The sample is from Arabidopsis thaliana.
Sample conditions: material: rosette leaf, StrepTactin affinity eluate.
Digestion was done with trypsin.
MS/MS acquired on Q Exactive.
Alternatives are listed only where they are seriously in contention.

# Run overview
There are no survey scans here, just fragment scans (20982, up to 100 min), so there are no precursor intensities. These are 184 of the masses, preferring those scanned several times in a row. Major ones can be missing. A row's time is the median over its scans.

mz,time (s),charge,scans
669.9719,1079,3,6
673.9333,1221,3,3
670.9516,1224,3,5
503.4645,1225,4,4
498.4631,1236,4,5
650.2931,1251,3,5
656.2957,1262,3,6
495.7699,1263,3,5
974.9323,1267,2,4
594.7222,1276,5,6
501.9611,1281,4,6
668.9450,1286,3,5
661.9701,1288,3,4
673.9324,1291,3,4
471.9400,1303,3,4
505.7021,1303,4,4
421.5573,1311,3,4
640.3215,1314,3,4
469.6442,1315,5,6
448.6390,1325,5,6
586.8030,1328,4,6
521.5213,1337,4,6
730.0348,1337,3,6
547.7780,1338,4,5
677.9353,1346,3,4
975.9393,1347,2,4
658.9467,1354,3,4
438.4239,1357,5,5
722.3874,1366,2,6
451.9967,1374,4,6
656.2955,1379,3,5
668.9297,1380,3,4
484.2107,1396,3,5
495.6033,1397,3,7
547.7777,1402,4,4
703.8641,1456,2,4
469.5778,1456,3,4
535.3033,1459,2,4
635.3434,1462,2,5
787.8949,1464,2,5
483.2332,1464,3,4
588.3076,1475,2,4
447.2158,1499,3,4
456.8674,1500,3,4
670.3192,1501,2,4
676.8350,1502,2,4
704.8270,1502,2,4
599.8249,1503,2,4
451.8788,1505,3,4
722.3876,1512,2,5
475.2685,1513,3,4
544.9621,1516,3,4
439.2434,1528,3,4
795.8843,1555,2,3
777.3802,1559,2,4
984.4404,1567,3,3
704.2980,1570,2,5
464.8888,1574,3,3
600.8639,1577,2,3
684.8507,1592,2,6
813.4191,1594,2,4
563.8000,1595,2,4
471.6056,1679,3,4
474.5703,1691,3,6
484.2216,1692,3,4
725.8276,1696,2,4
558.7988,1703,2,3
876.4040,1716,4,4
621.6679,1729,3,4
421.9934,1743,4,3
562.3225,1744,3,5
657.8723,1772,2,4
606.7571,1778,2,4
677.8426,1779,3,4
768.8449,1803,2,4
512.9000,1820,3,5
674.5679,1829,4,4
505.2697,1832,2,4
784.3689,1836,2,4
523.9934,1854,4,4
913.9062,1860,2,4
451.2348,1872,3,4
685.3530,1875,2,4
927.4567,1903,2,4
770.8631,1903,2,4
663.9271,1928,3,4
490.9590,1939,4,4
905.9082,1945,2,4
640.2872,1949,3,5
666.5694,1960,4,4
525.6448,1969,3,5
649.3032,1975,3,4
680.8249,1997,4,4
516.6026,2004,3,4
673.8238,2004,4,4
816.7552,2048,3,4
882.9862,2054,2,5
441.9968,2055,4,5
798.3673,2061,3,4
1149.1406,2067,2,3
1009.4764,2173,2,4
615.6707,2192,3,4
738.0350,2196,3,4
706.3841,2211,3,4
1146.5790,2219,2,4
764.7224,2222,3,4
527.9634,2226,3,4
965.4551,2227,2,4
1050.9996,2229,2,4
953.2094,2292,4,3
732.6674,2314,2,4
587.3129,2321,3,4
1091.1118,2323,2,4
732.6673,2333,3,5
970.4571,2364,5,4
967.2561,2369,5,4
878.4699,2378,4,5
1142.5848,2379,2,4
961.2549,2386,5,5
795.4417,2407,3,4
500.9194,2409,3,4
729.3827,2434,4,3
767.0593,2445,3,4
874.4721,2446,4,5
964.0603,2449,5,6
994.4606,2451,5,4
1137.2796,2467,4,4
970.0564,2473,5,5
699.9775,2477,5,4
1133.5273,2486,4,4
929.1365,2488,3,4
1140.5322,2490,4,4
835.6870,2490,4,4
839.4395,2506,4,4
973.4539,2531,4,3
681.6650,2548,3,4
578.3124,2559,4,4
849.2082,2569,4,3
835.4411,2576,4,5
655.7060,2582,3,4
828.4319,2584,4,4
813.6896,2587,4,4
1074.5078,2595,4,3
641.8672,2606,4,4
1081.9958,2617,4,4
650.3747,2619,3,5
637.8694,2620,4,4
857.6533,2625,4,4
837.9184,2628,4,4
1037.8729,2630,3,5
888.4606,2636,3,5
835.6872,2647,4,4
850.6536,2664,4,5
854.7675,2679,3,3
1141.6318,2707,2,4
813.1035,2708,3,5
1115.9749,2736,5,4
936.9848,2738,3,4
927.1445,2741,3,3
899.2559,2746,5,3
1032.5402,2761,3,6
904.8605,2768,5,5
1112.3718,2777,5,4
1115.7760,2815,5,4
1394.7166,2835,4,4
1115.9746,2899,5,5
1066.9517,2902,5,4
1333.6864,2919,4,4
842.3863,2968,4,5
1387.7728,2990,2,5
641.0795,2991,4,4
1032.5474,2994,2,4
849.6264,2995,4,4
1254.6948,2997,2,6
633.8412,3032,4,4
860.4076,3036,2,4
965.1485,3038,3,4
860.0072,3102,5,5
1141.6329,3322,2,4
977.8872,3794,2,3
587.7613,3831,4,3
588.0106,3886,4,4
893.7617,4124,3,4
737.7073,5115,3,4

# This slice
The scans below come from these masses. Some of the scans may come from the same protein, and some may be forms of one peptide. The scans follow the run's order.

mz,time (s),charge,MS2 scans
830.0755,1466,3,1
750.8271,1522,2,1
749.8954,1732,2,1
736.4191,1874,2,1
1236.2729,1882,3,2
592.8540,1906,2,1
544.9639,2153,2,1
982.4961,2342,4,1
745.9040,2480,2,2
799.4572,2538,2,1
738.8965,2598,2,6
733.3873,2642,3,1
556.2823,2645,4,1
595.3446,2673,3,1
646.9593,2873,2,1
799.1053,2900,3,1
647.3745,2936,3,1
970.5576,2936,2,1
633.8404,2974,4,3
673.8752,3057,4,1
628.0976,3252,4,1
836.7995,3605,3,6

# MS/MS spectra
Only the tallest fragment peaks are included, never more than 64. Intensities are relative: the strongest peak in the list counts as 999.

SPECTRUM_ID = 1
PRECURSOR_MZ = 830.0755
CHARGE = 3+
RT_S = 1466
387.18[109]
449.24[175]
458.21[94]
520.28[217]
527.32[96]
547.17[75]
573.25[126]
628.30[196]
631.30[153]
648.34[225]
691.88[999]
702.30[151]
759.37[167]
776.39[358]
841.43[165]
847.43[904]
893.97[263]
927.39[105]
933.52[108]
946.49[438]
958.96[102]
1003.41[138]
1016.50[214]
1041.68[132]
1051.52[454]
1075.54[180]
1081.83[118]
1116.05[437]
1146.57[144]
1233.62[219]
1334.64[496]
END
Explained peaks:
| m/z | ion |
|---|---|
| 387.18 | b(4) |
| 449.24 | y(4) |
| 520.28 | y(5) |
| 573.25 | b(6) |
| 628.30 | b(12)++ |
| 631.30 | y(6)-NH3 |
| 648.34 | y(6) |
| 702.30 | b(7) |
| 759.37 | y(7)-NH3 |
| 776.39 | y(7) |
| 847.43 | y(8) |
| 893.97 | y(17)++ |
| 927.39 | b(9) |
| 946.49 | y(9) |
| 1051.52 | y(20)++ |
| 1075.54 | y(10) |
| 1116.05 | y(21)++ |
| 1146.57 | y(11) |
| 1233.62 | y(12) |
| 1334.64 | y(13) |
Hits: {"TGVEADEPQKVTSAEVAQQASQSK": 0.99}

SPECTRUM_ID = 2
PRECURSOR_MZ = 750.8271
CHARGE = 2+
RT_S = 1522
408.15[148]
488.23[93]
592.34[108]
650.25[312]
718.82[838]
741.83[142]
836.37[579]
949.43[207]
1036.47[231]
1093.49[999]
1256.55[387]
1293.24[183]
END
Explained peaks:
| m/z | ion |
|---|---|
| 408.15 | b(3) |
| 650.25 | y(5) |
| 718.82 | prec-CH4SO++ |
| 741.83 | prec-H2O++ |
| 949.43 | y(8) |
| 1036.47 | y(9) |
| 1093.49 | y(10) |
| 1256.55 | y(11) |
Hits: {"M[+15.9949]PYGSLSVGC[+57.0215]EER": 0.99}

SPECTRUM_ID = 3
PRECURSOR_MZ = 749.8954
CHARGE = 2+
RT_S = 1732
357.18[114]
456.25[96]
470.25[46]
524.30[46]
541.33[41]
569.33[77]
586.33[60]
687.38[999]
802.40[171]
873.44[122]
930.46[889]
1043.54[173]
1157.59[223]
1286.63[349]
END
Explained peaks:
| m/z | ion |
|---|---|
| 357.18 | internal LEN |
| 541.33 | a(5) |
| 569.33 | b(5) |
| 687.38 | y(6) |
| 802.40 | y(7) |
| 873.44 | y(8) |
| 930.46 | y(9) |
| 1043.54 | y(10) |
| 1157.59 | y(11) |
| 1286.63 | y(12) |
Hits: {"VLENLGADPSNIRT": 0.99}

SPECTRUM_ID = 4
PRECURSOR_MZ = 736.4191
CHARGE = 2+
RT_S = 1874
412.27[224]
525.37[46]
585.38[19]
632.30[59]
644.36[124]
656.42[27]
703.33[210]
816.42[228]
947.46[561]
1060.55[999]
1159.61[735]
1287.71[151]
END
Explained peaks:
| m/z | ion |
|---|---|
| 525.37 | b(5) |
| 632.30 | y(5) |
| 644.36 | y(11)++ |
| 656.42 | b(6) |
| 816.42 | y(7) |
| 947.46 | y(8) |
| 1060.55 | y(9) |
| 1159.61 | y(10) |
| 1287.71 | y(11) |
Hits: {"AIKVIMLAQEEAR": 0.99}

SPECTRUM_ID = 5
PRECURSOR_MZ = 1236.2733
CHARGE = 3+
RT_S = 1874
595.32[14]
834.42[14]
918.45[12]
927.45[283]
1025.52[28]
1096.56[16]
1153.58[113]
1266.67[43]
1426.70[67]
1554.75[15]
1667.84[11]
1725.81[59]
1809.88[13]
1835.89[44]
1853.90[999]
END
Explained peaks: none made
Hits: unknown

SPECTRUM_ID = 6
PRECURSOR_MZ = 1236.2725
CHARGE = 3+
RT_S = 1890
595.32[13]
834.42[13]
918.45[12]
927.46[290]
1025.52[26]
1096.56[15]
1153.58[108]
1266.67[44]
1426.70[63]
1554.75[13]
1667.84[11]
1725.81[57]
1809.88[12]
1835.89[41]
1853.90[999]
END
Explained peaks: none made
Hits: unassigned

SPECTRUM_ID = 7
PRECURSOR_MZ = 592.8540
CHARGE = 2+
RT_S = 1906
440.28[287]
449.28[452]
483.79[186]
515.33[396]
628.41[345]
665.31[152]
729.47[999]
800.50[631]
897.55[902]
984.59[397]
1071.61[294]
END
Explained peaks:
| m/z | ion |
|---|---|
| 440.28 | y(8)-H2O++ |
| 449.28 | y(8)++ |
| 483.79 | y(9)-H2O++ |
| 729.47 | y(6) |
| 800.50 | y(7) |
| 897.55 | y(8) |
| 984.59 | y(9) |
| 1071.61 | y(10) |
Hits: {"LSSPAVQISLR[+14.0157]": 0.80}

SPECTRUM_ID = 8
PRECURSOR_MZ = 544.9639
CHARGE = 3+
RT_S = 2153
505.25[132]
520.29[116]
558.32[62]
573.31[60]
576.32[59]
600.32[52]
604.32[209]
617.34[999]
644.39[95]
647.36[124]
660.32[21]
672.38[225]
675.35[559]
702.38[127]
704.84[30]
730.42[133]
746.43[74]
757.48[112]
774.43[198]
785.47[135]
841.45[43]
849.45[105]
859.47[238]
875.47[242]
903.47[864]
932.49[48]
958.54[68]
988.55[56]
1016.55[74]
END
Explained peaks:
| m/z | ion |
|---|---|
| 505.25 | b(5) |
| 520.29 | y(4) |
| 576.32 | a(6) |
| 600.32 | y(5)-NH3 |
| 604.32 | b(6) |
| 617.34 | y(5) |
| 647.36 | a(7) |
| 675.35 | b(7) |
| 730.42 | y(6) |
| 746.43 | a(8) |
| 774.43 | b(8) |
| 841.45 | y(7)-H2O |
| 859.47 | y(7) |
| 875.47 | a(9) |
| 903.47 | b(9) |
| 958.54 | y(8) |
| 988.55 | a(10) |
| 1016.55 | b(10) |
Hits: {"RGSGFVAVEIPFTPR": 0.90}

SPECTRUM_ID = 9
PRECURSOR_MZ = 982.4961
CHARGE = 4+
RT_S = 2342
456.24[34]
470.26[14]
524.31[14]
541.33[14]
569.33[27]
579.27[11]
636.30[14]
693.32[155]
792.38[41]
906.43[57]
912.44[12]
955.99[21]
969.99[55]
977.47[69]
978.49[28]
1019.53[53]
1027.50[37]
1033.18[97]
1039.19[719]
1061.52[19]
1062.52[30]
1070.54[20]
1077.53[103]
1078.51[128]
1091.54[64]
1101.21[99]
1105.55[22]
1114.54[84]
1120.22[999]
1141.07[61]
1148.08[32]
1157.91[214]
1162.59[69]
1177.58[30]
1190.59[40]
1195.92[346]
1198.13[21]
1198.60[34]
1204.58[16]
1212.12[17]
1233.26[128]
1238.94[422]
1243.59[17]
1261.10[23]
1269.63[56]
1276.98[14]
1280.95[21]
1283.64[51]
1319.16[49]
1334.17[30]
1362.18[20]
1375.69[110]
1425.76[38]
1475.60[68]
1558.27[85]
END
Explained peaks:
| m/z | ion |
|---|---|
| 456.24 | b(4) |
| 470.26 | internal LENL |
| 569.33 | b(5) |
| 579.27 | y(6) |
| 636.30 | y(7) |
| 693.32 | y(8) |
| 792.38 | y(9) |
| 906.43 | y(10) |
| 977.47 | y(11) |
| 978.49 | b(10)-H2O |
| 1039.19 | y(30)+++ |
| 1077.53 | y(31)+++ |
| 1078.51 | y(12) |
| 1101.21 | y(32)+++ |
| 1120.22 | y(33)+++ |
| 1157.91 | y(34)+++ |
| 1177.58 | y(13) |
| 1195.92 | y(35)+++ |
| 1238.94 | y(36)+++ |
| 1375.69 | b(25)++ |
| 1558.27 | y(30)++ |
Hits: {"VLENLGADPSNIRTQVIRMVGENNEVTANVGGGSSSNK": 0.90}

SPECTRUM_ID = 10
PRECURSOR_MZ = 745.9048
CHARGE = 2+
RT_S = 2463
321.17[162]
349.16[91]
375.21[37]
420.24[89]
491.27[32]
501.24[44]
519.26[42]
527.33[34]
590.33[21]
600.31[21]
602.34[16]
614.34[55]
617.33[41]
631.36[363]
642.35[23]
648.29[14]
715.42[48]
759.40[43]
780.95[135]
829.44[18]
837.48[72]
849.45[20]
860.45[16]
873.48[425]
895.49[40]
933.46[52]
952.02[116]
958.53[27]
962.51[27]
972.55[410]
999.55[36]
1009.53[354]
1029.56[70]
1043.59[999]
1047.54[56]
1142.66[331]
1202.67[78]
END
Explained peaks:
| m/z | ion |
|---|---|
| 349.16 | b(4) |
| 375.21 | internal GFVA |
| 501.24 | b(6)-H2O |
| 519.26 | b(6) |
| 600.31 | b(7)-H2O |
| 614.34 | y(5)-NH3 |
| 631.36 | y(5) |
| 860.45 | b(9) |
| 873.48 | y(7) |
| 972.55 | y(8) |
| 1043.59 | y(9) |
| 1142.66 | y(10) |
Hits: {"GSGFVAVEIPFTPR[+14.0157]": 0.35}

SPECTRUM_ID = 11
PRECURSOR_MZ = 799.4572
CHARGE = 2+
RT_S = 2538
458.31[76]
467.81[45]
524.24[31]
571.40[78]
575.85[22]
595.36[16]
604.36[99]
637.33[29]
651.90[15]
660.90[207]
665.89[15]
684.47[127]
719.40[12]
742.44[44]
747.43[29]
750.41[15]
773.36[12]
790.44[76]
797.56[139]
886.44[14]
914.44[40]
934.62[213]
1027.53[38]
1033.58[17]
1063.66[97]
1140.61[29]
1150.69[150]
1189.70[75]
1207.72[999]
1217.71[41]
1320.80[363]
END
Explained peaks:
| m/z | ion |
|---|---|
| 458.31 | y(4) |
| 467.81 | y(8)++ |
| 571.40 | y(5) |
| 575.85 | y(10)++ |
| 595.36 | y(11)-H2O++ |
| 604.36 | y(11)++ |
| 651.90 | y(12)-H2O++ |
| 660.90 | y(12)++ |
| 684.47 | y(6) |
| 742.44 | y(13)++ |
| 790.44 | prec-H2O++ |
| 797.56 | y(7) |
| 886.44 | a(8) |
| 914.44 | b(8) |
| 934.62 | y(8) |
| 1027.53 | b(9) |
| 1063.66 | y(9) |
| 1140.61 | b(10) |
| 1150.69 | y(10) |
| 1189.70 | y(11)-H2O |
| 1207.72 | y(11) |
| 1320.80 | y(12) |
Hits: {"NYIGSEHLLLGLLR": 0.99}

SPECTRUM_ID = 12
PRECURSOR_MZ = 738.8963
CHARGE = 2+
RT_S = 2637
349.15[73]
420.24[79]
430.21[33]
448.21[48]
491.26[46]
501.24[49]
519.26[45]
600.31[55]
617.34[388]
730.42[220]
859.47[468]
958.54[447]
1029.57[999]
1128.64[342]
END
Against scan 8, this peptide measures about 156.09 Da lighter. The peaks in common include scan 8's y(5), y(6), y(7) and y(8). Moved by the same mass: scan 8's b(7) to 519.26 (b(6) here).
Explained peaks:
| m/z | ion |
|---|---|
| 349.15 | b(4) |
| 430.21 | b(5)-H2O |
| 491.26 | a(6) |
| 501.24 | b(6)-H2O |
| 519.26 | b(6) |
| 600.31 | b(7)-H2O |
| 617.34 | y(5) |
| 730.42 | y(6) |
| 859.47 | y(7) |
| 958.54 | y(8) |
| 1029.57 | y(9) |
| 1128.64 | y(10) |
Hits: {"GSGFVAVEIPFTPR": 0.90}

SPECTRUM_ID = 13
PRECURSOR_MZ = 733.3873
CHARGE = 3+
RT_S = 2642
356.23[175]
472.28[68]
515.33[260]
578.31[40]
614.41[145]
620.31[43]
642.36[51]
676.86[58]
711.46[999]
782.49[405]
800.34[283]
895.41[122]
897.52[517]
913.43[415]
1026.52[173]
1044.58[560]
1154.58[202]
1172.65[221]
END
Explained peaks:
| m/z | ion |
|---|---|
| 356.23 | y(6)++ |
| 515.33 | y(4) |
| 578.31 | y(10)-NH3++ |
| 614.41 | y(5) |
| 711.46 | y(6) |
| 782.49 | y(7) |
| 800.34 | b(8) |
| 895.41 | b(9)-H2O |
| 897.52 | y(8) |
| 913.43 | b(9) |
| 1026.52 | b(10) |
| 1044.58 | y(9) |
| 1154.58 | b(11) |
| 1172.65 | y(10) |
Hits: {"ALGEAQDDILQFDAPVLINR": 0.90}

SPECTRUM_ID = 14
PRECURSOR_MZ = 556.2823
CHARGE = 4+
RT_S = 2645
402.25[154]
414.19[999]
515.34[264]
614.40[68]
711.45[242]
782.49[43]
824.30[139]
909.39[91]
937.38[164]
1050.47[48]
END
Explained peaks:
| m/z | ion |
|---|---|
| 402.25 | y(3) |
| 515.34 | y(4) |
| 614.40 | y(5) |
| 711.45 | y(6) |
| 782.49 | y(7) |
| 824.30 | b(8) |
| 909.39 | a(9) |
| 937.38 | b(9) |
| 1050.47 | b(10) |
Hits: {"ALGEAQDDILQFDAPVLINR + an aluminium ion in place of three protons (+23.958 Da) (site open)": 0.40}

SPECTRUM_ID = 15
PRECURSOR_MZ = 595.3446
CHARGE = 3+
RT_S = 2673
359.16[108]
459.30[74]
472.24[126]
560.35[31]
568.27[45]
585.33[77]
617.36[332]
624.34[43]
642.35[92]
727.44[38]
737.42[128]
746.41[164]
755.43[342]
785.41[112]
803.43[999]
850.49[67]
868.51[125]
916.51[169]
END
Explained peaks:
| m/z | ion |
|---|---|
| 359.16 | b(3) |
| 472.24 | b(4) |
| 560.35 | y(6) |
| 585.33 | b(5) |
| 617.36 | y(7) |
| 727.44 | a(7) |
| 737.42 | b(7)-H2O |
| 746.41 | y(8) |
| 755.43 | b(7) |
| 785.41 | y(9)-H2O |
| 803.43 | y(9) |
| 868.51 | b(8) |
| 916.51 | y(10) |
Hits: {"TEQILLGLIGEGTGIAAK": 0.98}

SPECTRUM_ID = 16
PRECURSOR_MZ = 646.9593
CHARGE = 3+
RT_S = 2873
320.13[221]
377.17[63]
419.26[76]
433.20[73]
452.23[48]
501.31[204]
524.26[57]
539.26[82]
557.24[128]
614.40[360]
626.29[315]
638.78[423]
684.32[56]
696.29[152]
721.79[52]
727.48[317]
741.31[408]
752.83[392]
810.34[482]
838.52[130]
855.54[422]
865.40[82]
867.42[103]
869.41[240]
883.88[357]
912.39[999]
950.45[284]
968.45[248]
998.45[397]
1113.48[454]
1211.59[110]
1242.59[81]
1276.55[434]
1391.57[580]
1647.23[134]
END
Explained peaks: none made
Hits: no confident match
A peptide near this m/z would explain some peaks: IGFDLDYDEKDSSYNR, 3+, precursor 646.29. Ions: y(4) 539.26, y(6) 741.31, y(7) 869.41, y(8) 998.45, y(9) 1113.48, y(10) 1276.55, y(11) 1391.57

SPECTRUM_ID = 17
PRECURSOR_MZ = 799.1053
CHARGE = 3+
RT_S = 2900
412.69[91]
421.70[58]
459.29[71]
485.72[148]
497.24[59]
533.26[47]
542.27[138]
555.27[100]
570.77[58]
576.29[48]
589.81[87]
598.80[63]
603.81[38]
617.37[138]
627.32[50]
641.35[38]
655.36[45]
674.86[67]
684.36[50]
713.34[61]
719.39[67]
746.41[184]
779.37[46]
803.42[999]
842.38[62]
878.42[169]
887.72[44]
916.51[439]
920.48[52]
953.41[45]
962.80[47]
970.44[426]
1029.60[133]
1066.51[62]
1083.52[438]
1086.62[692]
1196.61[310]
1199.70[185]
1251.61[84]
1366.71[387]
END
Against scan 15, the neutral mass is about 611.28 Da heavier. The peaks in common include that scan's y(7), y(8), y(9) and y(10). Moved by the same mass: that scan's b(3) to 970.44 (b(9) here), b(4) to 1083.52 (b(10) here), b(5) to 1196.61 (b(11) here), b(7) to 1366.71 (b(13) here).
Explained peaks:
| m/z | ion |
|---|---|
| 412.69 | b(8)-H2O++ |
| 421.70 | b(8)++ |
| 459.29 | y(5) |
| 485.72 | b(9)++ |
| 533.26 | b(10)-H2O++ |
| 542.27 | b(10)++ |
| 555.27 | b(5) |
| 589.81 | b(11)-H2O++ |
| 598.80 | b(11)++ |
| 617.37 | y(7) |
| 655.36 | b(12)++ |
| 674.86 | b(13)-H2O++ |
| 713.34 | b(7) |
| 746.41 | y(8) |
| 803.42 | y(9) |
| 842.38 | b(8) |
| 916.51 | y(10) |
| 953.41 | b(9)-NH3 |
| 970.44 | b(9) |
| 1029.60 | y(11) |
| 1066.51 | b(10)-NH3 |
| 1083.52 | b(10) |
| 1086.62 | y(12) |
| 1196.61 | b(11) |
| 1199.70 | y(13) |
| 1366.71 | b(13) |
Hits: {"GHNFVGTEQILLGLIGEGTGIAAK": 0.99}

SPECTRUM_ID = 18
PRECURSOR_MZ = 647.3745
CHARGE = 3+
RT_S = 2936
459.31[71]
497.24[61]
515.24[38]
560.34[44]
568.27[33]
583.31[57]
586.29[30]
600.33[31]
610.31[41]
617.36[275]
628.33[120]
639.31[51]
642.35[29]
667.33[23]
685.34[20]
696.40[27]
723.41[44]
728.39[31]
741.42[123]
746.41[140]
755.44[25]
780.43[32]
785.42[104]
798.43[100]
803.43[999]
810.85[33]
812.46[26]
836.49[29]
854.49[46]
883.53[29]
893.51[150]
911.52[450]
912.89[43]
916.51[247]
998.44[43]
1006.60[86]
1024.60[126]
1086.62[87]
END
Relative to scan 15, this peptide measures about 156.09 Da heavier. The peaks in common include scan 15's y(6), y(7), y(8), y(9) and y(10). Shifted by that mass: that scan's b(3) to 515.24 (b(5) here), b(4) to 628.33 (b(6) here), b(5) to 741.42 (b(7) here), b(7) to 911.52 (b(9) here), b(8) to 1024.60 (b(10) here).
Explained peaks:
| m/z | ion |
|---|---|
| 497.24 | b(5)-H2O |
| 515.24 | b(5) |
| 560.34 | y(6) |
| 600.33 | y(7)-NH3 |
| 610.31 | b(6)-H2O |
| 617.36 | y(7) |
| 628.33 | b(6) |
| 723.41 | b(7)-H2O |
| 728.39 | y(8)-H2O |
| 741.42 | b(7) |
| 746.41 | y(8) |
| 785.42 | y(9)-H2O |
| 803.43 | y(9) |
| 836.49 | b(8)-H2O |
| 854.49 | b(8) |
| 883.53 | a(9) |
| 893.51 | b(9)-H2O |
| 911.52 | b(9) |
| 916.51 | y(10) |
| 1006.60 | b(10)-H2O |
| 1024.60 | b(10) |
| 1086.62 | y(12) |
Hits: {"VGTEQILLGLIGEGTGIAAK": 0.99}

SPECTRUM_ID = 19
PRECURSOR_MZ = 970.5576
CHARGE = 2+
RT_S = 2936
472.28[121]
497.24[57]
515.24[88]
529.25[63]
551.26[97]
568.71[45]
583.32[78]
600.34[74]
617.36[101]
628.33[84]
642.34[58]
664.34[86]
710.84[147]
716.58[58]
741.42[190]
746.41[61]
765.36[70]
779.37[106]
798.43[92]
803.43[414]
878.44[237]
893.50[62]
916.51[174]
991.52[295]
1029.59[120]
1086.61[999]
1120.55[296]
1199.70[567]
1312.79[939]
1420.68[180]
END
The same neutral mass as scan 18, at another charge and at about the same time. The peaks in common include that scan's b(5), b(6), b(7), y(7), y(8), y(9), y(10) and y(12).
Explained peaks:
| m/z | ion |
|---|---|
| 497.24 | b(5)-H2O |
| 515.24 | b(5) |
| 600.34 | y(7)-NH3 |
| 617.36 | y(7) |
| 628.33 | b(6) |
| 741.42 | b(7) |
| 746.41 | y(8) |
| 803.43 | y(9) |
| 893.50 | b(9)-H2O |
| 916.51 | y(10) |
| 1029.59 | y(11) |
| 1086.61 | y(12) |
| 1199.70 | y(13) |
| 1312.79 | y(14) |
Hits: {"VGTEQILLGLIGEGTGIAAK": 0.90}

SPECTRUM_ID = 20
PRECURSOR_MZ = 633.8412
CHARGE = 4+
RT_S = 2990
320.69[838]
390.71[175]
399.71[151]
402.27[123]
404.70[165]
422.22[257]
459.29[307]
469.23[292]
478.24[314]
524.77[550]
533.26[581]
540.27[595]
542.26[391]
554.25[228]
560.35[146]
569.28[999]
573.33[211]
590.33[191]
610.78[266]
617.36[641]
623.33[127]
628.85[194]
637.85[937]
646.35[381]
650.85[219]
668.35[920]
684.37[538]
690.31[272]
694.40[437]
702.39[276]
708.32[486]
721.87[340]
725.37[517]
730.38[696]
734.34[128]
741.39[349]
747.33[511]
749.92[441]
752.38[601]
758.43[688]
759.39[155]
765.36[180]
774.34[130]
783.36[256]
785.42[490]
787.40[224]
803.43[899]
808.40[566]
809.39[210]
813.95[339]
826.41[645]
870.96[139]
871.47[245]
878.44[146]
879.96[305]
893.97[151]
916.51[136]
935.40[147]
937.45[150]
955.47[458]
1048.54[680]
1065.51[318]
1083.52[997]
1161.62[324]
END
Explained peaks: none made
Hits: not identified

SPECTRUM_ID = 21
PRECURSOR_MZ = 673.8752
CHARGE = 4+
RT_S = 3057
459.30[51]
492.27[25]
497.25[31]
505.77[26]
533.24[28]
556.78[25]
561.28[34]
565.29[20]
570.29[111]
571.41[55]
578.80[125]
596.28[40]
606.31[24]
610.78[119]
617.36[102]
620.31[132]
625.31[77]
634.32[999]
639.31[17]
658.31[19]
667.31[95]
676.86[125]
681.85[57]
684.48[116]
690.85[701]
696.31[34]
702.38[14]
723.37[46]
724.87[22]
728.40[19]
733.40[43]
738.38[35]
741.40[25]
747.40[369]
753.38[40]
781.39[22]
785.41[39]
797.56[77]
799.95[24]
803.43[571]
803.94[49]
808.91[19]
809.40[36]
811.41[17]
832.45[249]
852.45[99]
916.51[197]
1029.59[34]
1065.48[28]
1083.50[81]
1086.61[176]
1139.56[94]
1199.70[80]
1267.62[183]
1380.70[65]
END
Relative to scan 17, the neutral mass is about 297.18 Da heavier. Recurring here: scan 17's y(5), y(7), y(9), y(10), y(11), y(12) and y(13). Moved by the same mass, divided by the ion's charge: that scan's b(5) to 852.45 (b(7) here), b(8) to 1139.56 (b(10) here), b(8)++ to 570.29 (b(10)++ here), b(9) to 1267.62 (b(11) here), b(9)++ to 634.32 (b(11)++ here).
Explained peaks:
| m/z | ion |
|---|---|
| 459.30 | y(5) |
| 492.27 | b(4) |
| 497.25 | b(9)-NH3++ |
| 505.77 | b(9)++ |
| 561.28 | b(10)-H2O++ |
| 570.29 | b(10)++ |
| 606.31 | b(5) |
| 617.36 | y(7) |
| 625.31 | b(11)-H2O++ |
| 634.32 | b(11)++ |
| 681.85 | b(12)-H2O++ |
| 690.85 | b(12)++ |
| 728.40 | y(8)-H2O |
| 738.38 | b(13)-H2O++ |
| 747.40 | b(13)++ |
| 753.38 | b(6) |
| 785.41 | y(9)-H2O |
| 803.43 | y(9) |
| 803.94 | b(14)++ |
| 832.45 | b(15)++ |
| 852.45 | b(7) |
| 916.51 | y(10) |
| 1029.59 | y(11) |
| 1086.61 | y(12) |
| 1139.56 | b(10) |
| 1199.70 | y(13) |
| 1267.62 | b(11) |
| 1380.70 | b(12) |
Hits: {"[+27.9949]-RLGHNFVGTEQILLGLIGEGTGIAAK": 0.65}

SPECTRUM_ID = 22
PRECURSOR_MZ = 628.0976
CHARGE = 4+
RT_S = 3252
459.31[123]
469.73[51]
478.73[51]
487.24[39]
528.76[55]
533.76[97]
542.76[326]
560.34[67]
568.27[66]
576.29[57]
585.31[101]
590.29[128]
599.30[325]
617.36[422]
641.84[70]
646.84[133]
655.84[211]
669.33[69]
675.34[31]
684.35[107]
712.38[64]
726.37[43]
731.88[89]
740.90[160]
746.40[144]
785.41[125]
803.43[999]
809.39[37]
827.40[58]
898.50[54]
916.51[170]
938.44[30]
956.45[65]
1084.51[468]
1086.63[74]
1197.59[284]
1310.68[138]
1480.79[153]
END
Relative to scan 17, this peptide measures about 114.07 Da heavier. The peaks in common include that scan's y(7), y(8), y(9), y(10) and y(12). Shifted by that mass, divided by the ion's charge: that scan's b(5) to 669.33 (b(6) here), b(7) to 827.40 (b(8) here), b(8) to 956.45 (b(9) here), b(8)++ to 478.73 (b(9)++ here), b(9) to 1084.51 (b(10) here).
Explained peaks:
| m/z | ion |
|---|---|
| 469.73 | b(9)-H2O++ |
| 478.73 | b(9)++ |
| 533.76 | b(10)-H2O++ |
| 542.76 | b(10)++ |
| 560.34 | y(6) |
| 590.29 | b(11)-H2O++ |
| 599.30 | b(11)++ |
| 617.36 | y(7) |
| 646.84 | b(12)-H2O++ |
| 655.84 | b(12)++ |
| 669.33 | b(6) |
| 712.38 | b(13)++ |
| 731.88 | b(14)-H2O++ |
| 740.90 | b(14)++ |
| 746.40 | y(8) |
| 785.41 | y(9)-H2O |
| 803.43 | y(9) |
| 809.39 | b(8)-H2O |
| 827.40 | b(8) |
| 898.50 | y(10)-H2O |
| 916.51 | y(10) |
| 938.44 | b(9)-H2O |
| 956.45 | b(9) |
| 1084.51 | b(10) |
| 1086.63 | y(12) |
| 1197.59 | b(11) |
| 1310.68 | b(12) |
| 1480.79 | b(14) |
Hits: {"LGHN[+0.9840]FVGTEQILLGLIGEGTGIAAK": 0.90}

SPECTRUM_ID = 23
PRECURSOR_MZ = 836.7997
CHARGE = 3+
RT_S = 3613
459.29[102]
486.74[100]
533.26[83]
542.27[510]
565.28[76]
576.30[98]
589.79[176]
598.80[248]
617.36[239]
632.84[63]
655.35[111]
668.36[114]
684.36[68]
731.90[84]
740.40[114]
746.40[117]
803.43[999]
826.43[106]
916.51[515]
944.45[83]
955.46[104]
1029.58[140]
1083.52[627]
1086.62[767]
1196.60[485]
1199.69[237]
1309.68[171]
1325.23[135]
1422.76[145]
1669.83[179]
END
Against scan 22, the neutral mass is about 0.98 Da lighter. Shared peaks include that scan's y(7), y(8), y(9), y(10) and y(12). Moved by the same mass, divided by the ion's charge: scan 22's b(6) to 668.36, b(8) to 826.43, b(9) to 955.46, b(10) to 1083.52, b(10)++ to 542.27.
Explained peaks:
| m/z | ion |
|---|---|
| 459.29 | y(5) |
| 533.26 | b(10)-H2O++ |
| 542.27 | b(10)++ |
| 589.79 | b(11)-H2O++ |
| 598.80 | b(11)++ |
| 617.36 | y(7) |
| 655.35 | b(12)++ |
| 668.36 | b(6) |
| 731.90 | b(14)-NH3++ |
| 740.40 | b(14)++ |
| 746.40 | y(8) |
| 803.43 | y(9) |
| 826.43 | b(8) |
| 916.51 | y(10) |
| 955.46 | b(9) |
| 1029.58 | y(11) |
| 1083.52 | b(10) |
| 1086.62 | y(12) |
| 1196.60 | b(11) |
| 1199.69 | y(13) |
| 1309.68 | b(12) |
| 1422.76 | b(13) |
Hits: {"LGHNFVGTEQILLGLIGEGTGIAAK": 0.99}

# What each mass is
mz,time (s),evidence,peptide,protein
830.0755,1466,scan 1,TGVEADEPQKVTSAEVAQQASQSK,BIG5
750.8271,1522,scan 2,M[+15.9949]PYGSLSVGC[+57.0215]EER,Helicase ATP-binding domain-containing protein (A0A178UJD5)
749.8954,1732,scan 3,VLENLGADPSNIRT,CLPC1 (or a close relative)
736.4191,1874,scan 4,AIKVIMLAQEEAR,CLPC1
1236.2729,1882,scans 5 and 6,unknown,-
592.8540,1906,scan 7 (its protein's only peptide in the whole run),LSSPAVQISLR[+14.0157] (uncertain),"EMB1144, if the peptide is right (rests on one peptide)"
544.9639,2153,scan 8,RGSGFVAVEIPFTPR,CLPC1 (or a close relative)
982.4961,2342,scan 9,VLENLGADPSNIRTQVIRMVGENNEVTANVGGGSSSNK,CLPC1
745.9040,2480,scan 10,GSGFVAVEIPFTPR[+14.0157] (only a guess),"CLPC1 (or a close relative), if the peptide is right"
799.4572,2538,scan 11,NYIGSEHLLLGLLR,CLPC1 (or a close relative)
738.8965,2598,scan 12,GSGFVAVEIPFTPR,CLPC1 (or a close relative)
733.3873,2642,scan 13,ALGEAQDDILQFDAPVLINR,LOX2
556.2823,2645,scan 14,"ALGEAQDDILQFDAPVLINR, carrying an aluminium ion in place of three protons (+23.958 Da) at an undetermined site (only a guess)","LOX2, if the peptide is right"
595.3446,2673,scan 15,TEQILLGLIGEGTGIAAK,CLPC1 (or a close relative)
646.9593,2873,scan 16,unknown,-
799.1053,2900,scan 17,GHNFVGTEQILLGLIGEGTGIAAK,CLPC1 (or a close relative)
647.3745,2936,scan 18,VGTEQILLGLIGEGTGIAAK,CLPC1 (or a close relative)
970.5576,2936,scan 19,VGTEQILLGLIGEGTGIAAK,CLPC1 (or a close relative)
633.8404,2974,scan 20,unknown,-
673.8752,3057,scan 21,[+27.9949]-RLGHNFVGTEQILLGLIGEGTGIAAK (uncertain),"CLPC1 (or a close relative), if the peptide is right"
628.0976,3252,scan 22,LGHN[+0.9840]FVGTEQILLGLIGEGTGIAAK,CLPC1 (or a close relative)
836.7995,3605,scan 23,LGHNFVGTEQILLGLIGEGTGIAAK,CLPC1 (or a close relative)

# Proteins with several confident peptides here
- Scans 3, 4, 8, 9, 11, 12, 15, 17, 18, 19, 22 and 23: 10 peptides of Chaperone protein ClpC1, chloroplastic (CLPC1, Q9FI56). These scans cover residues 102-114, 116-140, 162-176, 194-207 and 216-253 of its 929 residues. 8 of the peptides could also come from a close relative. Scans 10 and 21 may belong here too.